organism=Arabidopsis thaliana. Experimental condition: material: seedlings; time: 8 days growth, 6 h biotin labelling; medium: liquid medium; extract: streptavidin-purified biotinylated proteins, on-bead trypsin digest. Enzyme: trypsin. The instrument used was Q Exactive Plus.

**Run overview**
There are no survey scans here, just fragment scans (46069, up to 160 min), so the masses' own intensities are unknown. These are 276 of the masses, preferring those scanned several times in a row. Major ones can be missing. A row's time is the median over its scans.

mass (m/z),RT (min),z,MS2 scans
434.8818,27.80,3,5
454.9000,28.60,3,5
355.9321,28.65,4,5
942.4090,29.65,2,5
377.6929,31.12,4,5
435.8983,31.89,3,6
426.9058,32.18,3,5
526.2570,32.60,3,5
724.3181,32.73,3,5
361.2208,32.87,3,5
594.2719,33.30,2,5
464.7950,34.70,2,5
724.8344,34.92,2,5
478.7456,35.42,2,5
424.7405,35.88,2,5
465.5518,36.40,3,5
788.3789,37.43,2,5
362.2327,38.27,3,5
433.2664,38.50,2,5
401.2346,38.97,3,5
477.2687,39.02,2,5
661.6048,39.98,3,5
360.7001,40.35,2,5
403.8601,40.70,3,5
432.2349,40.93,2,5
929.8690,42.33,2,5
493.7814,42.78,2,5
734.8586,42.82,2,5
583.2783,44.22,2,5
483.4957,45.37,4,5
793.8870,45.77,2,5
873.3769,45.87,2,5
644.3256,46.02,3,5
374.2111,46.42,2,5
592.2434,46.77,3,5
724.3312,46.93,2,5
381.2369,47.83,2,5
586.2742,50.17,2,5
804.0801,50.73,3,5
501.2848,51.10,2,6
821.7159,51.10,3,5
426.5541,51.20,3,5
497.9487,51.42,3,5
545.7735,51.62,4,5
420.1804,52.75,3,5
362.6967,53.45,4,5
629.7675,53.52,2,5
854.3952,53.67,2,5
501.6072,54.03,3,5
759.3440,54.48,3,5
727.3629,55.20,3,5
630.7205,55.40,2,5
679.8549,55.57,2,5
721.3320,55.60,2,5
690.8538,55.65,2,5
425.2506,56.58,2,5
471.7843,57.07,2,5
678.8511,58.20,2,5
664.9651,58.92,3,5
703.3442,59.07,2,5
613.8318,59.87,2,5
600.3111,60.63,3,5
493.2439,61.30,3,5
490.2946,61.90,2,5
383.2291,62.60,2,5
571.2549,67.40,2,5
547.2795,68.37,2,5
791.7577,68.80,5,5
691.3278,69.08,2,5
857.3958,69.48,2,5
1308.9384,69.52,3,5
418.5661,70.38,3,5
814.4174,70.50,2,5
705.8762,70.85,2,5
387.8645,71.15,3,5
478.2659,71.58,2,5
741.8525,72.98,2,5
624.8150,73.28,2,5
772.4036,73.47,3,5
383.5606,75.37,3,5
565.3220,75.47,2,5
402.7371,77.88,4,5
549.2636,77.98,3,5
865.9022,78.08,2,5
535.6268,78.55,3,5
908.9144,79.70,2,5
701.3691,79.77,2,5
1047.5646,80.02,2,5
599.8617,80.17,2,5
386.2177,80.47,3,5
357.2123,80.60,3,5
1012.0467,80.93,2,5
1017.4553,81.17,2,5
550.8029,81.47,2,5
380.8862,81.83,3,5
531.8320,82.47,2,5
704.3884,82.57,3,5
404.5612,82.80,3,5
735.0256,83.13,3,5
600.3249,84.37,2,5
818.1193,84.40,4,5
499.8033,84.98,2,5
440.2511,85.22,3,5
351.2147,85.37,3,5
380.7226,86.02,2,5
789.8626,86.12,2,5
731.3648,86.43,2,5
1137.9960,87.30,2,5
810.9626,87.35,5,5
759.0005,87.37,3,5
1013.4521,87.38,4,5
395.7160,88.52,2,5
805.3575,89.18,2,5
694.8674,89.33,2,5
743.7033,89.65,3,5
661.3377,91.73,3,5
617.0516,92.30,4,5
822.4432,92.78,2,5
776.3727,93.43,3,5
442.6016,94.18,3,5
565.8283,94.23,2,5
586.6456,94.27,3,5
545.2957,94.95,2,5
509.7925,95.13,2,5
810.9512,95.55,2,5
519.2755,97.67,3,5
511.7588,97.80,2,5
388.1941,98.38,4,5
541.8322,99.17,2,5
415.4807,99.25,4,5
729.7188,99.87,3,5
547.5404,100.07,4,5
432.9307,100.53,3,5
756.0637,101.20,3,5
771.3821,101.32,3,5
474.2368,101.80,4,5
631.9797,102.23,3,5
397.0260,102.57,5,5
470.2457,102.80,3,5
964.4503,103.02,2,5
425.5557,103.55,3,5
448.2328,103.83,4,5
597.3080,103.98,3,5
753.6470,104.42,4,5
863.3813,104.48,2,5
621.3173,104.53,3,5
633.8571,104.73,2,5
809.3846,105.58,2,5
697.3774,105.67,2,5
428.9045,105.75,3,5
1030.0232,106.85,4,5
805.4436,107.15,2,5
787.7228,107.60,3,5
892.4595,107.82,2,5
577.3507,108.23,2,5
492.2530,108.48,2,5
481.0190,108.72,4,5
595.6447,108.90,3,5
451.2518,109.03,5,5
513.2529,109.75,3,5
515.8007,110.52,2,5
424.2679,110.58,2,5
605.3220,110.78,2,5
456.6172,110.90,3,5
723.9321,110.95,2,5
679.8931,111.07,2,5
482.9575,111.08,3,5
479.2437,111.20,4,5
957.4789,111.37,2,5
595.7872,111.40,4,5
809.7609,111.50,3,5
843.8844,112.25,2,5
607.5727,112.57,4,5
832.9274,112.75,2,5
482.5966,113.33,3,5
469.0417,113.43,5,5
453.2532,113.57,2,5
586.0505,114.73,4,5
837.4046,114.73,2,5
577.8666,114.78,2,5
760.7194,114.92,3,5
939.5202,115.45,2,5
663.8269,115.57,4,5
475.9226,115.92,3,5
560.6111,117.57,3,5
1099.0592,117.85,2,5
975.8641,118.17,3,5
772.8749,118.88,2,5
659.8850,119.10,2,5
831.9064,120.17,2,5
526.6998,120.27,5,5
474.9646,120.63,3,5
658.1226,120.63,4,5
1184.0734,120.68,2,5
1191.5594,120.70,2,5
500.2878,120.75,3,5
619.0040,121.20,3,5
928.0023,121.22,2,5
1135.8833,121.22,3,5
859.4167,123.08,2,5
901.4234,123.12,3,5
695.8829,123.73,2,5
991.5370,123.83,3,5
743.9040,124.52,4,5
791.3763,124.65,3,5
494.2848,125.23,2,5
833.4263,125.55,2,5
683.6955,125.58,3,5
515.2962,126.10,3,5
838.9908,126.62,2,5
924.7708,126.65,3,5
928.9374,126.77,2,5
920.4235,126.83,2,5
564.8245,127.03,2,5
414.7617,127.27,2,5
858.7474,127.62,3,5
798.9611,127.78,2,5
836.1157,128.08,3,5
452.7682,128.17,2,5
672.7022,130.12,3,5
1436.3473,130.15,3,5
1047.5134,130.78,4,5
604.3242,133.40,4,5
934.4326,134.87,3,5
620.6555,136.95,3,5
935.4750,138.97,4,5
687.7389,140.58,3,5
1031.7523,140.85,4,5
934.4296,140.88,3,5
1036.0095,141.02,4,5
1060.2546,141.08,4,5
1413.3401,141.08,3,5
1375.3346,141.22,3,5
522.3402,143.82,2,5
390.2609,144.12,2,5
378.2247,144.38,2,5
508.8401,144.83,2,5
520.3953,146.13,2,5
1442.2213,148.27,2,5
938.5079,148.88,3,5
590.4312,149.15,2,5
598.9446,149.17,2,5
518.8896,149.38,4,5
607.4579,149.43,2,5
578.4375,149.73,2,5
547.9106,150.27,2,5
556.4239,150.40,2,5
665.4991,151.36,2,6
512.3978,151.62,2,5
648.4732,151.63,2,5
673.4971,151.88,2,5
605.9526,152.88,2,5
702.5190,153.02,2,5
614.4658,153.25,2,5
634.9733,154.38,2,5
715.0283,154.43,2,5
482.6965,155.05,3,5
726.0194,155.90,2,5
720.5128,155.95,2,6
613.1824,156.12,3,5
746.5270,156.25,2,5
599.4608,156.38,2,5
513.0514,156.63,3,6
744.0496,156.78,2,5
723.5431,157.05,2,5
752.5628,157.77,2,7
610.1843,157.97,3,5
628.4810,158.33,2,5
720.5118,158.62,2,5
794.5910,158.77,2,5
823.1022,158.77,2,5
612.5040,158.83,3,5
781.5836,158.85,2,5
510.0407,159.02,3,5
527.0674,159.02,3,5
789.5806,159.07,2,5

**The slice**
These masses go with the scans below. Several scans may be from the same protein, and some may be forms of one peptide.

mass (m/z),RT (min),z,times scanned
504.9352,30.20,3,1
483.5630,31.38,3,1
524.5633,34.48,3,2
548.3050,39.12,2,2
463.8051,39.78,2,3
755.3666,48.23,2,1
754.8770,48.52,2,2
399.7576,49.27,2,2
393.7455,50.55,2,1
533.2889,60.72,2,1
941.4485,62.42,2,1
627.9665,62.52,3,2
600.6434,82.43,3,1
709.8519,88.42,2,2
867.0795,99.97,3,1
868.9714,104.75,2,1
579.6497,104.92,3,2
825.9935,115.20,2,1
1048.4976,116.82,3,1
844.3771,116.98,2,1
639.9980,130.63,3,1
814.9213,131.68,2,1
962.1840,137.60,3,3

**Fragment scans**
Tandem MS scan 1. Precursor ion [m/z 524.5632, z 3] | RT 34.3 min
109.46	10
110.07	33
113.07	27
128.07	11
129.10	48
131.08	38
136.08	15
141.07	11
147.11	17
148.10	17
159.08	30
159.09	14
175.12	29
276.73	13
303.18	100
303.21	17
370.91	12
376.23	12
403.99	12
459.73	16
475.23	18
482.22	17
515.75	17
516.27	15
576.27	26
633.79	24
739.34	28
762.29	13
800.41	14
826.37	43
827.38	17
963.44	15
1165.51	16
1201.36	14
Peptide: GTM[+15.9949]TTTHSYTGDQR (prob. 0.99)
Annotated peaks:
110.07: immonium H
131.08: a_2
136.08: immonium Y
141.07: b_2-18
159.08: b_2
175.12: y_1
303.18: y_2
475.23: y_4
482.22: y_8^2
576.27: y_5
633.79: y_11^2
739.34: y_6
826.37: y_7
963.44: y_8
1165.51: y_10

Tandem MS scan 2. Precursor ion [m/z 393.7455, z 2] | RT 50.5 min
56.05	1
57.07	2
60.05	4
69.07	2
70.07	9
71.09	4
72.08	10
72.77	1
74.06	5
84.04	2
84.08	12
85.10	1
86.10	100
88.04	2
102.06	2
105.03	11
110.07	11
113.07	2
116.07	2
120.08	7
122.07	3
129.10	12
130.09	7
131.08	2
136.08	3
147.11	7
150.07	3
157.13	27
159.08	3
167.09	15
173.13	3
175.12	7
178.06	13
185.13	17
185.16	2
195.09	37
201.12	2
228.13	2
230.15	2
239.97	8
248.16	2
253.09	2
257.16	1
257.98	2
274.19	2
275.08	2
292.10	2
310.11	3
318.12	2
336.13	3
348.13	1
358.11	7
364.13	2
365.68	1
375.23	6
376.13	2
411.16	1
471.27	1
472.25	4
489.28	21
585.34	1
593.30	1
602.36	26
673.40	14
Peptide: LAINTVR (prob. 0.99)
Annotated peaks:
72.08: immonium V
74.06: immonium T
86.10: immonium L/I
157.13: a_2
173.13: internal TV-28
175.12: y_1
185.13: b_2
201.12: internal TV
228.13: internal IN
257.16: y_2-17
274.19: y_2
375.23: y_3
471.27: y_4-18
472.25: y_4-17
489.28: y_4
585.34: y_5-17
602.36: y_5
673.40: y_6

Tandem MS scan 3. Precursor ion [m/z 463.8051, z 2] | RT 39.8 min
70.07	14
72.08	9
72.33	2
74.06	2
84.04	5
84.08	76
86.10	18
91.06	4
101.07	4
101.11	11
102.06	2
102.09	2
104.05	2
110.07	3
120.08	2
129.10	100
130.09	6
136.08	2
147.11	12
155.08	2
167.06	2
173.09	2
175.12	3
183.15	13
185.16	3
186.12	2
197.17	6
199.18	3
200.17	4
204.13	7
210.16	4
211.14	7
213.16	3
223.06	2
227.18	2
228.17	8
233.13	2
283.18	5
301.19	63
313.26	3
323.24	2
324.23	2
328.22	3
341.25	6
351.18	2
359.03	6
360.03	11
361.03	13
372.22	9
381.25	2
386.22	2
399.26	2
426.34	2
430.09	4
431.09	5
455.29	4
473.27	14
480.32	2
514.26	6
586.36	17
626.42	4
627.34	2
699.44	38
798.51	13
Peptide: KVIITAPGK (prob. 0.50) / KVLITAPGK (prob. 0.50)
I/L variants: identical fragment masses.
Annotated peaks (best match):
70.07: immonium P
72.08: immonium V
74.06: immonium T
84.08: immonium K-17
86.10: immonium L/I
101.11: a_1
129.10: y_1-18
130.09: y_1-17
147.11: y_1
155.08: internal PG
173.09: internal TA
185.16: internal VI-28
186.12: y_2-18
199.18: internal II-28
200.17: a_2
204.13: y_2
210.16: b_2-18
211.14: b_2-17
213.16: internal VI
227.18: internal II
228.17: b_2
283.18: y_3-18
301.19: y_3
313.26: a_3
323.24: b_3-18
324.23: b_3-17
328.22: internal IIT
341.25: b_3
372.22: y_4
399.26: internal IITA
455.29: precursor-17^2
473.27: y_5
586.36: y_6
626.42: b_6
699.44: y_7
798.51: y_8

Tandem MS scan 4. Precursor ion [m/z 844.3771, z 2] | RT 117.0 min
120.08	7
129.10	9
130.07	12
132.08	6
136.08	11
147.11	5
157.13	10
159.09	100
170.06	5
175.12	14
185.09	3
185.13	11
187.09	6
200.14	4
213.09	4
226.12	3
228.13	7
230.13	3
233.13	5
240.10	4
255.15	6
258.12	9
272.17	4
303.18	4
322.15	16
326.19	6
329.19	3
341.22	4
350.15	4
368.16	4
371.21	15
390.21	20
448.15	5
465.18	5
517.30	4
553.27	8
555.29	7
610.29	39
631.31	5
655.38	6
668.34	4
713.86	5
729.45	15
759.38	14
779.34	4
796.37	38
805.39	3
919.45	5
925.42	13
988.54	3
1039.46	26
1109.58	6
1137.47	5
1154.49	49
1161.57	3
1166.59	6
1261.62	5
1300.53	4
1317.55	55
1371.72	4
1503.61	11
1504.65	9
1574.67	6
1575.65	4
Peptide: IAWYDNEWGYSQR (prob. 0.99)
Annotated peaks:
136.08: immonium Y
157.13: a_2
159.09: immonium W
175.12: y_1
185.13: b_2
230.13: internal AW-28
258.12: internal AW
303.18: y_2
322.15: internal WY-28
350.15: internal WY
371.21: b_3
390.21: y_3
465.18: internal WYD
553.27: y_4
610.29: y_5
779.34: y_6-17
796.37: y_6
925.42: y_7
1039.46: y_8
1137.47: y_9-17
1154.49: y_9
1300.53: y_10-17
1317.55: y_10
1574.67: y_12

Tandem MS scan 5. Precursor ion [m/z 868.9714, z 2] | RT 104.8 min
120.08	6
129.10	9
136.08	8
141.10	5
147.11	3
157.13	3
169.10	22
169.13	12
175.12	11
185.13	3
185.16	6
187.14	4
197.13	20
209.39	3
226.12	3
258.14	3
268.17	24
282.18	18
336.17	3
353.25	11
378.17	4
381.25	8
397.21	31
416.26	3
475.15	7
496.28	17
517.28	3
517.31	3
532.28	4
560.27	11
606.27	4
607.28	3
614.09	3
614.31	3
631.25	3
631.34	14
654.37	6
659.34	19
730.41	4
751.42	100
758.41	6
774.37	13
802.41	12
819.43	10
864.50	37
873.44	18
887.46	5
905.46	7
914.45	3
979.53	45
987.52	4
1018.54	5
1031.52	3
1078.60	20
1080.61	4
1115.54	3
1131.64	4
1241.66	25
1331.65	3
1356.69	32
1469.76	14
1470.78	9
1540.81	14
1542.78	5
Peptide: VPALDYVDIPHTQIR (prob. 0.99)
Annotated peaks:
136.08: immonium Y
141.10: internal PA-28
157.13: internal AL-28
169.10: internal PA
169.13: a_2
175.12: y_1
185.13: internal AL
197.13: b_2
268.17: b_3
282.18: internal PAL
353.25: a_4
378.17: internal DYV
381.25: b_4
397.21: internal PALD
416.26: y_3
496.28: b_5
517.31: y_4
560.27: internal PALDY
631.34: a_6
654.37: y_5
659.34: b_6
730.41: a_7
751.42: y_6
758.41: b_7
819.43: y_14^2
864.50: y_7
873.44: b_8
979.53: y_8
1078.60: y_9
1241.66: y_10
1356.69: y_11
1540.81: y_13

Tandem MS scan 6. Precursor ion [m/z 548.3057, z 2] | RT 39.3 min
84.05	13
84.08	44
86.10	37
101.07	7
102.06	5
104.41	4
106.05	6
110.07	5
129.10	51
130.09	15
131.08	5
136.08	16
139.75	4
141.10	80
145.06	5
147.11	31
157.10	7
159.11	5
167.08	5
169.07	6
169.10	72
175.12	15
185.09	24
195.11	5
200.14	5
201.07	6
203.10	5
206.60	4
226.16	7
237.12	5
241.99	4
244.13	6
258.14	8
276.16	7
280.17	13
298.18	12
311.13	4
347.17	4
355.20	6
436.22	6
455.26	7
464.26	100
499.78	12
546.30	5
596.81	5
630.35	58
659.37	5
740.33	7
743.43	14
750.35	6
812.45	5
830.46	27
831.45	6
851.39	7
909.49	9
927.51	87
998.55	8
Peptide: PAPSLPKEEK (prob. 0.99)
Annotated peaks:
84.05: immonium E-18
84.08: immonium K-17
86.10: immonium L/I
102.06: immonium E
129.10: y_1-18
130.09: y_1-17
141.10: a_2
147.11: y_1
157.10: internal PS-28
167.08: internal PS-18
169.10: b_2
185.09: internal PS
226.16: internal PK
258.14: y_2-18
276.16: y_2
355.20: internal PKE
455.26: y_8-18^2
464.26: y_8^2
499.78: y_9^2
630.35: y_5
743.43: y_6
812.45: y_7-18
830.46: y_7
927.51: y_8
998.55: y_9

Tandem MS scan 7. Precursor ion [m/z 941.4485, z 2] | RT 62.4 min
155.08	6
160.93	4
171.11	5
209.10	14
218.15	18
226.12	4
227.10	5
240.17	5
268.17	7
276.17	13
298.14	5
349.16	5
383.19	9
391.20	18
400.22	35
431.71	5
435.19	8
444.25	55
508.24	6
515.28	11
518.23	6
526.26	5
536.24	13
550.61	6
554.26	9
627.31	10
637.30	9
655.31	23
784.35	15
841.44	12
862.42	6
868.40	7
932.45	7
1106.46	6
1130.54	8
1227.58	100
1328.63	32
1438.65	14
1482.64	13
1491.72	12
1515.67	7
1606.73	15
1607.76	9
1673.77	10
Peptide: FKDYTPSSDTGPAAPEAK (prob. 0.99)
Annotated peaks:
155.08: internal GP
218.15: y_2
226.12: internal GPA
227.10: internal PE
276.17: b_2
298.14: internal APE
391.20: b_3
444.25: y_4
508.24: internal KDYT
515.28: y_5
526.26: a_4
554.26: b_4
627.31: a_5
637.30: b_5-18
655.31: b_5
841.44: y_9
868.40: b_17^2
932.45: precursor-18^2
1130.54: y_12
1227.58: y_13
1328.63: y_14
1438.65: b_14
1491.72: y_15
1606.73: y_16

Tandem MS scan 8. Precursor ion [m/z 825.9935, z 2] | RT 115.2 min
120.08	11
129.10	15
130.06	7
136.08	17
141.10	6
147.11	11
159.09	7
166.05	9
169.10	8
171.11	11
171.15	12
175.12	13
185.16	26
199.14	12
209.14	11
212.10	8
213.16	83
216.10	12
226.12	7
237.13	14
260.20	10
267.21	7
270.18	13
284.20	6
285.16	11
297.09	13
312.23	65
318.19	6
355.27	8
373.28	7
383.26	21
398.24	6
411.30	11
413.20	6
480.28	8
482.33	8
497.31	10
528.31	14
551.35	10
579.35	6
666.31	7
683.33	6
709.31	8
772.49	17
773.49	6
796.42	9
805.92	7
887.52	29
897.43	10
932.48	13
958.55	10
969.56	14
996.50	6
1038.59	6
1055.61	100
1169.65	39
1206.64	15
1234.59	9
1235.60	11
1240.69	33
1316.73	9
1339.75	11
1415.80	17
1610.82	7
Peptide: VLVVANPAN[+0.9840]TNALILK (prob. 0.90) / VLVVANPANTN[+0.9840]ALILK (prob. 0.10)
Same sequence; the site is what is uncertain.
Annotated peaks (best match):
129.10: y_1-18
141.10: internal PA-28
147.11: y_1
169.10: internal PA
171.11: internal VA
171.15: internal VV-28
185.16: a_2
199.14: internal VV
212.10: internal NP
213.16: b_2
216.10: internal TN
260.20: y_2
270.18: internal VVA
285.16: internal VAN
312.23: b_3
355.27: y_3-18
373.28: y_3
383.26: internal LVVA
411.30: b_4
482.33: b_5
528.31: y_10^2
579.35: b_6-17
772.49: y_7
887.52: y_8
958.55: y_9
1038.59: y_10-17
1055.61: y_10
1169.65: y_11
1240.69: y_12
1339.75: y_13

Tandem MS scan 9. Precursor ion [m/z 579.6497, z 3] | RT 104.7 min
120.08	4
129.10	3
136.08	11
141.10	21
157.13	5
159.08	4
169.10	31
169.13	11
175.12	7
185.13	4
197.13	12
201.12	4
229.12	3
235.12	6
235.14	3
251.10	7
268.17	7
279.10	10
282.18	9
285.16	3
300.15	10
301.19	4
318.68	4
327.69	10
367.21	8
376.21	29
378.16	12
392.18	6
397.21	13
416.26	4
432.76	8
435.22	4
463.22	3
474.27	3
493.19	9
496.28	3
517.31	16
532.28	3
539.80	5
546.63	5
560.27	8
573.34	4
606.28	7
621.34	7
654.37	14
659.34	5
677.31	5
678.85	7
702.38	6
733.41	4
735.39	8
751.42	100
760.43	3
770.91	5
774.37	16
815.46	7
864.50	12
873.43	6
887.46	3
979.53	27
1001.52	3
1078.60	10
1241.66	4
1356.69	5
Same neutral mass as scan 5, at another charge and at about the same time. Recurring here: that scan's y_4, y_5, y_6, y_7, y_8, y_9, y_10 and y_11.
Peptide: VPALDYVDIPHTQIR (prob. 0.99)
Annotated peaks:
136.08: immonium Y
141.10: internal PA-28
157.13: internal AL-28
169.10: internal PA
169.13: a_2
175.12: y_1
185.13: internal AL
197.13: b_2
201.12: internal LD-28
229.12: internal LD
235.12: internal PH
251.10: internal DY-28
268.17: b_3
279.10: internal DY
282.18: internal PAL
300.15: internal ALD
318.68: y_5-18^2
327.69: y_5^2
367.21: y_6-18^2
376.21: y_6^2
378.16: internal DYV
392.18: internal LDY
397.21: internal PALD
416.26: y_3
432.76: y_7^2
463.22: internal ALDY
493.19: internal DYVD
496.28: b_5
517.31: y_4
539.80: y_9^2
546.63: y_14^3
560.27: internal PALDY
621.34: y_10^2
654.37: y_5
659.34: b_6
678.85: y_11^2
733.41: y_6-18
735.39: y_12^2
751.42: y_6
770.91: y_13^2
864.50: y_7
873.43: b_8
979.53: y_8
1078.60: y_9
1241.66: y_10
1356.69: y_11

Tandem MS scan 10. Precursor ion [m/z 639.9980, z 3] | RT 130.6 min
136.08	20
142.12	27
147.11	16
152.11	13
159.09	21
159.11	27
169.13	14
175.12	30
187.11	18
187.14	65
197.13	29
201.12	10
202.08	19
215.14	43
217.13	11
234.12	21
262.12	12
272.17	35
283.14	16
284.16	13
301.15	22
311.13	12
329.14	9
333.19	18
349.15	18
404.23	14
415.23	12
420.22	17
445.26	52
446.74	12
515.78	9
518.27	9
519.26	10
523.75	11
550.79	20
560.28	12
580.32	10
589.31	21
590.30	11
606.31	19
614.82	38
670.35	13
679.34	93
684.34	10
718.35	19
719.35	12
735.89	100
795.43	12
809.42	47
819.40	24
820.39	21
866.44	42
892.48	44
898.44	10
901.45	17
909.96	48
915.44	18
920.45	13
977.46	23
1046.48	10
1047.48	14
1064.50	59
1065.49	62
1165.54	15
Peptide: VSNFLEQAAEGLVDGGRR (prob. 0.99)
Annotated peaks:
159.11: a_2
175.12: y_1
187.11: b_2
202.08: internal SN
234.12: internal NF-28
262.12: internal NF
283.14: b_3-18
301.15: b_3
311.13: internal EQA-18
329.14: internal EQA
349.15: internal SNF
415.23: y_8^2
445.26: y_4
550.79: y_11^2
606.31: y_12-17^2
614.82: y_12^2
670.35: y_13-18^2
679.34: y_13^2
735.89: y_14^2
809.42: y_15^2
866.44: y_16^2
901.45: y_17-17^2
909.96: y_17^2

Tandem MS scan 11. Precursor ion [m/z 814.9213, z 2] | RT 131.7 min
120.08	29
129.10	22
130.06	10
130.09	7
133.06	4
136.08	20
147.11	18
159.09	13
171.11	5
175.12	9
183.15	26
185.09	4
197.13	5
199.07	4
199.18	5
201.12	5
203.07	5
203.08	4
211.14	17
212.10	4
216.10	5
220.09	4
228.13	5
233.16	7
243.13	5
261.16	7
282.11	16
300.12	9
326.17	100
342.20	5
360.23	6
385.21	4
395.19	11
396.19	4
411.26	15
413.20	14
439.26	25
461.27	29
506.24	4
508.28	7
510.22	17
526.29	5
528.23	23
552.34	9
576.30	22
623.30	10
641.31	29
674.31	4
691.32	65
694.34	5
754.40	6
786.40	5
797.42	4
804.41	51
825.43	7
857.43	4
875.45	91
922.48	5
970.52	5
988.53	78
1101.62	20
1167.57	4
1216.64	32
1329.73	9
Peptide: DSPLDIIAIN[+0.9840]DTGGVK (prob. 0.99)
Annotated peaks:
129.10: y_1-18
130.09: y_1-17
147.11: y_1
183.15: internal PL-28
185.09: internal SP
203.07: b_2
211.14: internal PL
216.10: internal TGG
282.11: b_3-18
300.12: b_3
326.17: internal PLD
342.20: internal LDI
360.23: y_4
385.21: a_4
395.19: b_4-18
413.20: b_4
439.26: internal PLDI
461.27: y_5
510.22: b_5-18
528.23: b_5
552.34: internal PLDII
576.30: y_6
623.30: b_6-18
641.31: b_6
691.32: y_7
754.40: b_7
786.40: y_8-18
804.41: y_8
825.43: b_8
875.45: y_9
970.52: y_10-18
988.53: y_10
1101.62: y_11
1216.64: y_12
1329.73: y_13

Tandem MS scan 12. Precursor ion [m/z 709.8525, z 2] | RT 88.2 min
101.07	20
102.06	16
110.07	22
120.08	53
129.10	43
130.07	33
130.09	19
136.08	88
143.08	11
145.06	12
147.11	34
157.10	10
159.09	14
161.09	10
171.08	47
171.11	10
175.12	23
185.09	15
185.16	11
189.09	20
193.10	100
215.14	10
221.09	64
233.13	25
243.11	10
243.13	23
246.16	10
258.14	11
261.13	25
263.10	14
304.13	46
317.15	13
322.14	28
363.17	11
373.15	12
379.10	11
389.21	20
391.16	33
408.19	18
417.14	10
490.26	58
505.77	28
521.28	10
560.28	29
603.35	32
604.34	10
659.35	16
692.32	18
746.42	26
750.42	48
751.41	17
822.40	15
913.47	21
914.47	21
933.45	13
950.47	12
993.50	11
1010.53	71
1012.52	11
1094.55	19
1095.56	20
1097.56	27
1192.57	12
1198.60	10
Peptide: GYTSPYFITNQK (prob. 0.99)
Annotated peaks:
101.07: immonium Q
120.08: immonium F
129.10: y_1-18
130.09: y_1-17
136.08: immonium Y
147.11: y_1
157.10: internal SP-28
161.09: internal TS-28
171.08: internal TS-18
185.09: internal SP
189.09: internal TS
193.10: a_2
215.14: internal IT
221.09: b_2
233.13: internal PY-28
243.11: internal NQ
258.14: y_2-17
261.13: internal PY
304.13: b_3-18
322.14: b_3
389.21: y_3
391.16: b_4-18
408.19: internal PYF
490.26: y_4
505.77: y_8^2
521.28: internal PYFI
603.35: y_5
750.42: y_6
913.47: y_7
914.47: y_7 iso1
993.50: y_8-17
1010.53: y_8
1097.56: y_9
1198.60: y_10

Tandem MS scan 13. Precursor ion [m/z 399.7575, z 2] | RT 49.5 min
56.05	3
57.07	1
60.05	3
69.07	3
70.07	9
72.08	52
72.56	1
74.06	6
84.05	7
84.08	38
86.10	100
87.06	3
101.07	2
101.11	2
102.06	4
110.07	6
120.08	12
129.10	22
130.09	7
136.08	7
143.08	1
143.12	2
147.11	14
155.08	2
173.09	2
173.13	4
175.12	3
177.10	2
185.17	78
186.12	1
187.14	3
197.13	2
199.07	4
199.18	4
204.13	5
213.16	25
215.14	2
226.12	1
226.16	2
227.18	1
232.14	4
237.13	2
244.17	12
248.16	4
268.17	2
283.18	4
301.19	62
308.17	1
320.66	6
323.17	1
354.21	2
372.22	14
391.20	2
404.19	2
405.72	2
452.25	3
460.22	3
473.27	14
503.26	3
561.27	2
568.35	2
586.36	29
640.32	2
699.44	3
Peptide: VIITAPGK (prob. 0.50) / VLITAPGK (prob. 0.50)
I/L variants: identical fragment masses.
Annotated peaks (best match):
70.07: immonium P
72.08: immonium V
74.06: immonium T
84.08: immonium K-17
86.10: immonium L/I
101.11: immonium K
129.10: y_1-18
130.09: y_1-17
147.11: y_1
155.08: internal PG
173.09: internal TA
185.17: a_2
186.12: y_2-18
187.14: internal IT-28
197.13: internal IT-18
199.18: internal II-28
204.13: y_2
213.16: b_2
215.14: internal IT
226.12: internal APG
227.18: internal II
283.18: y_3-18
301.19: y_3
354.21: y_4-18
372.22: y_4
473.27: y_5
568.35: y_6-18
586.36: y_6
699.44: y_7

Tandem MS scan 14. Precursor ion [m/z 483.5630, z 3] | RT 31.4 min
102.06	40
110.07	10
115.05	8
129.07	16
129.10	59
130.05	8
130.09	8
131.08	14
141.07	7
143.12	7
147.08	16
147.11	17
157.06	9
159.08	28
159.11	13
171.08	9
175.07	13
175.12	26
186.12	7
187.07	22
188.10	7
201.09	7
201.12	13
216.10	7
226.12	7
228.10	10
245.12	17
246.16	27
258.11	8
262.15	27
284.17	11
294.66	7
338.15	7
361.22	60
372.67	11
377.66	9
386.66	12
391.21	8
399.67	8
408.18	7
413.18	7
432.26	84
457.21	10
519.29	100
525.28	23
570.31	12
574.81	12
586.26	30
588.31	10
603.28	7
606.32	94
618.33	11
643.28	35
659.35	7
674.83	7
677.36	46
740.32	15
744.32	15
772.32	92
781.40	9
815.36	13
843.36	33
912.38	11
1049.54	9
Peptide: GGGREEGEASSAVSR (prob. 0.99)
Annotated peaks:
102.06: immonium E
115.05: b_2
131.08: internal AS-28
141.07: internal AS-18
147.08: internal SS-28
157.06: internal SS-18
159.08: internal AS
175.07: internal SS
175.12: y_1
187.07: internal EG
201.09: internal EA
245.12: y_2-17
258.11: internal GEA
262.15: y_2
294.66: y_6-18^2
361.22: y_3
377.66: b_8-18^2
386.66: b_8^2
413.18: b_9-18^2
432.26: y_4
457.21: b_5
519.29: y_5
586.26: b_6
588.31: y_6-18
606.32: y_6
643.28: b_7
659.35: y_7-18
677.36: y_7
744.32: a_8
772.32: b_8
815.36: a_9
843.36: b_9
912.38: b_10-18

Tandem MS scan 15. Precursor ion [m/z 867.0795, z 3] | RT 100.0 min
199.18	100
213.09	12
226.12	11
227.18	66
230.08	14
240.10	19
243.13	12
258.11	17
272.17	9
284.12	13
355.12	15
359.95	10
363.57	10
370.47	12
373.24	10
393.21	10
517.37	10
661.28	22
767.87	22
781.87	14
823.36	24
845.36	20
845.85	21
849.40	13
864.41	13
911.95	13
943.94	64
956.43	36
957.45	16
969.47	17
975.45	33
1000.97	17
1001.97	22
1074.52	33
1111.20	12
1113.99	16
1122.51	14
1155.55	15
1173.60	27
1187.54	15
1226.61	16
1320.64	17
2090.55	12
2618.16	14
Peptide: LLEQDNPDLGYDAAKGEYVDM[+15.9949]VK (prob. 0.90)
Annotated peaks:
199.18: a_2
227.18: b_2
258.11: internal DAA
661.28: internal PDLGYD
943.94: y_17^2
956.43: y_8
1000.97: y_18^2
1113.99: y_20-17^2
1122.51: y_20^2
1155.55: y_10
1226.61: y_11

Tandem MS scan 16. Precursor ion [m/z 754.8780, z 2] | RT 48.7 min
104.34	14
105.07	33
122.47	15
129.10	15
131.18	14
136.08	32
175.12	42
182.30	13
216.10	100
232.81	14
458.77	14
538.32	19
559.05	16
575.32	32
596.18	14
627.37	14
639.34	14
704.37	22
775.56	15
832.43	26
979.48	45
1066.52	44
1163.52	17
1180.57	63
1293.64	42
Peptide: SQLNSFQEASGGKR (prob. 0.99)
Annotated peaks:
175.12: y_1
216.10: b_2
575.32: y_6
704.37: y_7
832.43: y_8
979.48: y_9
1066.52: y_10
1180.57: y_11
1293.64: y_12

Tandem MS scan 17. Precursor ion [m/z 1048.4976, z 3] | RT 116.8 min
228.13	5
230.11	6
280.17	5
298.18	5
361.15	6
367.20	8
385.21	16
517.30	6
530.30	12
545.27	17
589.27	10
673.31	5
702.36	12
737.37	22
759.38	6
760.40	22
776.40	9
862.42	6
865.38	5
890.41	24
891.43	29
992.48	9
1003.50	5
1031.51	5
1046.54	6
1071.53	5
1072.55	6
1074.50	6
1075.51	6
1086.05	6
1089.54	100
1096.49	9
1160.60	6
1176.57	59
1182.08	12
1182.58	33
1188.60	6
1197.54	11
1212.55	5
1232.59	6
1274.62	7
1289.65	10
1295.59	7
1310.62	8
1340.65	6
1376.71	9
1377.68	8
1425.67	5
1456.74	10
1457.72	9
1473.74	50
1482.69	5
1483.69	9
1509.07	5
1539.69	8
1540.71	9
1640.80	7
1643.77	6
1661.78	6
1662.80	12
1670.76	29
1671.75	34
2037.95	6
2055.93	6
Peptide: GFSSSSDLPPHQEIGMPSLSPTMTEGNIAR (prob. 0.90)
Annotated peaks:
228.13: internal NI
280.17: internal PSL-18
298.18: internal PSL
361.15: b_4-18
385.21: internal PSLS
530.30: y_5
545.27: y_10^2
589.27: internal PPHQE
702.36: internal PPHQEI
737.37: y_14^2
760.40: y_7
891.43: y_8
992.48: y_9
1071.53: y_10-18
1089.54: y_10
1176.57: y_11
1182.08: y_22^2
1182.58: y_22^2 iso1
1289.65: y_12
1473.74: y_14
1482.69: b_14
1483.69: b_14 iso1
1539.69: b_15
1643.77: y_16-18
1670.76: b_16
1671.75: b_16 iso1

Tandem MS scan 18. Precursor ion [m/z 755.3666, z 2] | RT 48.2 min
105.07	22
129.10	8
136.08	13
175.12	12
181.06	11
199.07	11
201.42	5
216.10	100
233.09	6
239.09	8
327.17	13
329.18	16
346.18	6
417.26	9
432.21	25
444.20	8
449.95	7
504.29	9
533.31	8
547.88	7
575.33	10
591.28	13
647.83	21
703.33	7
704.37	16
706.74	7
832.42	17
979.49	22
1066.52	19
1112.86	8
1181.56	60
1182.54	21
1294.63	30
Compared with scan 16, the neutral mass is about 0.98 Da heavier. Recurring here: scan 16's b_2, y_1, y_6, y_7, y_8, y_9 and y_10. Shifted by that mass: that scan's y_11 to 1181.56, y_12 to 1294.63.
Peptide: SQLN[+0.9840]SFQEASGGKR (prob. 0.99)
Annotated peaks:
175.12: y_1
199.07: b_2-17
216.10: b_2
329.18: b_3
417.26: y_4
444.20: b_4
504.29: y_5
575.33: y_6
591.28: y_11^2
647.83: y_12^2
703.33: y_13-17^2
704.37: y_7
832.42: y_8
979.49: y_9
1066.52: y_10
1181.56: y_11
1294.63: y_12

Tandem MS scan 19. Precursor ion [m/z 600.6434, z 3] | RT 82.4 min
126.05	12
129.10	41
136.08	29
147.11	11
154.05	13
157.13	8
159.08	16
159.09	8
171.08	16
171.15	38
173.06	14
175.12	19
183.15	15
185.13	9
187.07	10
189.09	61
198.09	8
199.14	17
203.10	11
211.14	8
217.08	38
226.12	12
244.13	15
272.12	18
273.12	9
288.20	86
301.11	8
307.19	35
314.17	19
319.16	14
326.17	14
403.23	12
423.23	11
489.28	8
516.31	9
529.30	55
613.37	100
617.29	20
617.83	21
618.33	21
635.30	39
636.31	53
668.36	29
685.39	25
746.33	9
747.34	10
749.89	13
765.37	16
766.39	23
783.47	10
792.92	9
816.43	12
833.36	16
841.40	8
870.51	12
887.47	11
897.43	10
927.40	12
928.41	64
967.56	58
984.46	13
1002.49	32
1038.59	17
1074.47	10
Peptide: SESSENKAPSGLPIDLR (prob. 0.99)
Annotated peaks:
175.12: y_1
189.09: a_2
217.08: b_2
288.20: y_2
307.19: y_5^2
326.17: internal PID
403.23: y_3
516.31: y_4
613.37: y_5
783.47: y_7
833.36: b_8
967.56: y_9
1038.59: y_10
1074.47: b_11

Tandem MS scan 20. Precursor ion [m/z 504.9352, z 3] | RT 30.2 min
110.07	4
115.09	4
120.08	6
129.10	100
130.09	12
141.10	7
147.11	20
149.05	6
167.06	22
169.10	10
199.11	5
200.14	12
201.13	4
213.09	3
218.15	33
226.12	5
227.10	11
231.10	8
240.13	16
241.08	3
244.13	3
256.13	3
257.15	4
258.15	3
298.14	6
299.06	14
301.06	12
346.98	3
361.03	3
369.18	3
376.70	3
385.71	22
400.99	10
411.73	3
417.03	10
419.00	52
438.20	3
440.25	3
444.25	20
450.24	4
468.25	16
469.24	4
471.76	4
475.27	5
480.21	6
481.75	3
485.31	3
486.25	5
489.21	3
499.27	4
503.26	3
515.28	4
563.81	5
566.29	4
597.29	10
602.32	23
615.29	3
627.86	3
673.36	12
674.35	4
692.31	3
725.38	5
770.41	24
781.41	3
Peptide: EEKVEKPASAPEAK (prob. 0.99)
Annotated peaks:
129.10: y_1-18
130.09: y_1-17
147.11: y_1
200.14: y_2-18
201.13: y_2-17
218.15: y_2
231.10: a_2
241.08: b_2-18
256.13: internal PAS
258.15: y_5^2
298.14: internal APE
369.18: b_3-18
376.70: y_8-18^2
385.71: y_8^2
411.73: b_7-18^2
444.25: y_4
468.25: b_4-18
485.31: internal KVEK
486.25: b_4
515.28: y_5
563.81: y_11^2
597.29: b_5-18
602.32: y_6
615.29: b_5
627.86: y_12^2
673.36: y_7
725.38: b_6-18
770.41: y_8

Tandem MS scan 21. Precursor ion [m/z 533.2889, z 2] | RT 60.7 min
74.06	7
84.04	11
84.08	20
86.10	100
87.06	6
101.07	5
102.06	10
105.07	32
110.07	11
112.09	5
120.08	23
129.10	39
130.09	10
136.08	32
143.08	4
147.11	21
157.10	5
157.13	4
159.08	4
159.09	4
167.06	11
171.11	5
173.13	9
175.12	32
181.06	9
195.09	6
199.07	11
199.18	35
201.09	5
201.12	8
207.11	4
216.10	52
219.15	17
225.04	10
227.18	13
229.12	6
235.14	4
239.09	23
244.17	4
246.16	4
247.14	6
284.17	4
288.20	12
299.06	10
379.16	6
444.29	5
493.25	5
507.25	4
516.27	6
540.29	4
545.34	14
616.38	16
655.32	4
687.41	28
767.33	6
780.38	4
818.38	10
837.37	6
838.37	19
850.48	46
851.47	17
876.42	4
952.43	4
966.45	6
Peptide: SQYAATGVLR (prob. 0.99)
Annotated peaks:
74.06: immonium T
84.04: immonium Q-17
86.10: immonium L/I
101.07: immonium Q
112.09: immonium R-17
129.10: internal GV-28
136.08: immonium Y
143.08: internal AA
157.10: internal GV
159.08: internal TG
175.12: y_1
199.07: b_2-17
216.10: b_2
288.20: y_2
379.16: b_3
444.29: y_4
545.34: y_5
616.38: y_6
687.41: y_7
850.48: y_8

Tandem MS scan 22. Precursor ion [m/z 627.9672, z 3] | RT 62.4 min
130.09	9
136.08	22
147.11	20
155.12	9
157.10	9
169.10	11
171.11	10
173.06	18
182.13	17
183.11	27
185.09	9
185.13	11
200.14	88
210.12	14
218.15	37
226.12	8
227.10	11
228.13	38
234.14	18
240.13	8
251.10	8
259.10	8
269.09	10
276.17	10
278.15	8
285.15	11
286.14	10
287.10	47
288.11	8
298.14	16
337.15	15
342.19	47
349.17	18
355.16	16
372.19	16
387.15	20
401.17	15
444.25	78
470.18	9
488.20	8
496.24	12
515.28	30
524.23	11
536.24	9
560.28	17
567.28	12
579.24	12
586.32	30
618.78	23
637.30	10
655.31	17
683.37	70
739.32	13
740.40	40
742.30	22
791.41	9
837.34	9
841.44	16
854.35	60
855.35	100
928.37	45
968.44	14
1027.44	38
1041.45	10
The same neutral mass as scan 7, at another charge and at about the same time. The peaks in common include that scan's b_2, b_5, y_2, y_4, y_5 and y_9.
Peptide: FKDYTPSSDTGPAAPEAK (prob. 0.99)
Annotated peaks:
130.09: y_1-17
136.08: immonium Y
147.11: y_1
200.14: y_2-18
218.15: y_2
226.12: internal GPA
240.13: internal PAA
276.17: b_2
286.14: internal TPS
298.14: internal APE
342.19: y_7^2
387.15: internal PSSD
444.25: y_4
488.20: internal PSSDT
515.28: y_5
586.32: y_6
637.30: b_5-18
655.31: b_5
683.37: y_7
841.44: y_9
1041.45: b_9

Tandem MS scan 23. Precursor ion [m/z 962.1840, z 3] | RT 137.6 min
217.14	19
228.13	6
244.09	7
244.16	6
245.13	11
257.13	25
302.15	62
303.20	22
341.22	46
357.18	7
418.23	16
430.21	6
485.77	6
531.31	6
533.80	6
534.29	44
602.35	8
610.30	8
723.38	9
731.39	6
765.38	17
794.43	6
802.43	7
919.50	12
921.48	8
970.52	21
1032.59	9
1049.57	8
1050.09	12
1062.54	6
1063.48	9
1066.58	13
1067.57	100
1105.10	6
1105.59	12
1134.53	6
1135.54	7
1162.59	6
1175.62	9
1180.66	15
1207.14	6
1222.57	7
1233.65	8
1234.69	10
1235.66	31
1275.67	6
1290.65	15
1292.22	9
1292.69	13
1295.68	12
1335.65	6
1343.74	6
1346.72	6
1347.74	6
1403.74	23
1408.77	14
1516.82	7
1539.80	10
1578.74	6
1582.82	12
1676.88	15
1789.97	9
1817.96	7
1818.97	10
Peptide: GIMLGADQPVILHMLDIPPAAEALN[+0.9840]GVK (prob. 0.99)
Annotated peaks:
217.14: internal IM-28
244.09: internal DQ
245.13: internal IM
302.15: b_3
303.20: y_3
357.18: internal LGAD
418.23: y_4
485.77: y_10^2
531.31: y_5
534.29: y_11^2
602.35: y_6
731.39: y_7
802.43: y_8
970.52: y_10
1049.57: y_11-18
1050.09: y_20^2
1067.57: y_11
1105.10: y_21-18^2
1105.59: y_21-17^2
1180.66: y_12
1207.14: y_23^2
1235.66: y_24^2
1292.22: y_25^2
1295.68: y_13
1408.77: y_14
1539.80: y_15
1676.88: y_16
1789.97: y_17
1817.96: b_17
1818.97: b_17 iso1

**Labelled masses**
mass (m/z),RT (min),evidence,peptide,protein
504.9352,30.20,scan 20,EEKVEKPASAPEAK,At3g13930
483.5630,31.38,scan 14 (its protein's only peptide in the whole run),GGGREEGEASSAVSR,At2g44380 (O64872) (rests on one peptide)
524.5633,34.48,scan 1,GTM[+15.9949]TTTHSYTGDQR,GAPA1 (or a close relative)
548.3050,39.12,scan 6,PAPSLPKEEK,At3g13930
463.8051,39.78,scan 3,KVIITAPGK (I or L uncertain),GAPA1 (or a close relative)
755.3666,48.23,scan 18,SQLN[+0.9840]SFQEASGGKR,At3g13930
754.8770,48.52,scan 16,SQLNSFQEASGGKR,At3g13930
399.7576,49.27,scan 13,VIITAPGK (I or L uncertain),GAPA1 (or a close relative)
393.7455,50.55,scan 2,LAINTVR,ALPHAC-AD (or a close relative)
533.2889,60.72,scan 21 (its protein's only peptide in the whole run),SQYAATGVLR,BIG2 (rests on one peptide)
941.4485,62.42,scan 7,FKDYTPSSDTGPAAPEAK,At3g13930
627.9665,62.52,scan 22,FKDYTPSSDTGPAAPEAK,At3g13930
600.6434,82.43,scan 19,SESSENKAPSGLPIDLR,MOD1
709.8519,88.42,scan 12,GYTSPYFITNQK,CPN60
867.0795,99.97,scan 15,LLEQDNPDLGYDAAKGEYVDM[+15.9949]VK,CPN60
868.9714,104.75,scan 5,VPALDYVDIPHTQIR,At3g13930
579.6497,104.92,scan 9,VPALDYVDIPHTQIR,At3g13930
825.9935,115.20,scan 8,VLVVANPAN[+0.9840]TNALILK (site uncertain),MDH1 (or a close relative)
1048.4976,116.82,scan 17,GFSSSSDLPPHQEIGMPSLSPTMTEGNIAR,At3g13930
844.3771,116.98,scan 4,IAWYDNEWGYSQR,GAPA1 (or a close relative)
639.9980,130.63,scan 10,VSNFLEQAAEGLVDGGRR,SMT1
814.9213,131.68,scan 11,DSPLDIIAIN[+0.9840]DTGGVK,GAPA1
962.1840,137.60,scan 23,GIMLGADQPVILHMLDIPPAAEALN[+0.9840]GVK,MDH1

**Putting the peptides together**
- Scans 1, 3, 4, 11 and 13: 5 peptides of Glyceraldehyde-3-phosphate dehydrogenase GAPA1, chloroplastic (GAPA1, P25856). These scans cover residues 85-100, 178-186, 234-247 and 371-383 of its 396 residues. 4 of the peptides could also come from a close relative.
- Scans 5, 6, 7, 9, 16, 17, 18, 20 and 22: 6 peptides of Dihydrolipoyllysine-residue acetyltransferase component 2 of pyruvate dehydrogenase complex, mitochondrial (At3g13930, Q8RWN9). These scans cover residues 101-130, 196-234, 304-318 and 351-364 of its 539 residues.
- Scans 8 and 23: 2 peptides of Malate dehydrogenase 1, cytoplasmic (MDH1, P93819). These scans cover residues 28-55 and 127-142 of its 332 residues. 1 of the peptides could also come from a close relative.
- Scans 12 and 15: 2 peptides of Chaperonin CPN60, mitochondrial (CPN60, P29197). These scans cover residues 228-239 and 499-521 of its 577 residues.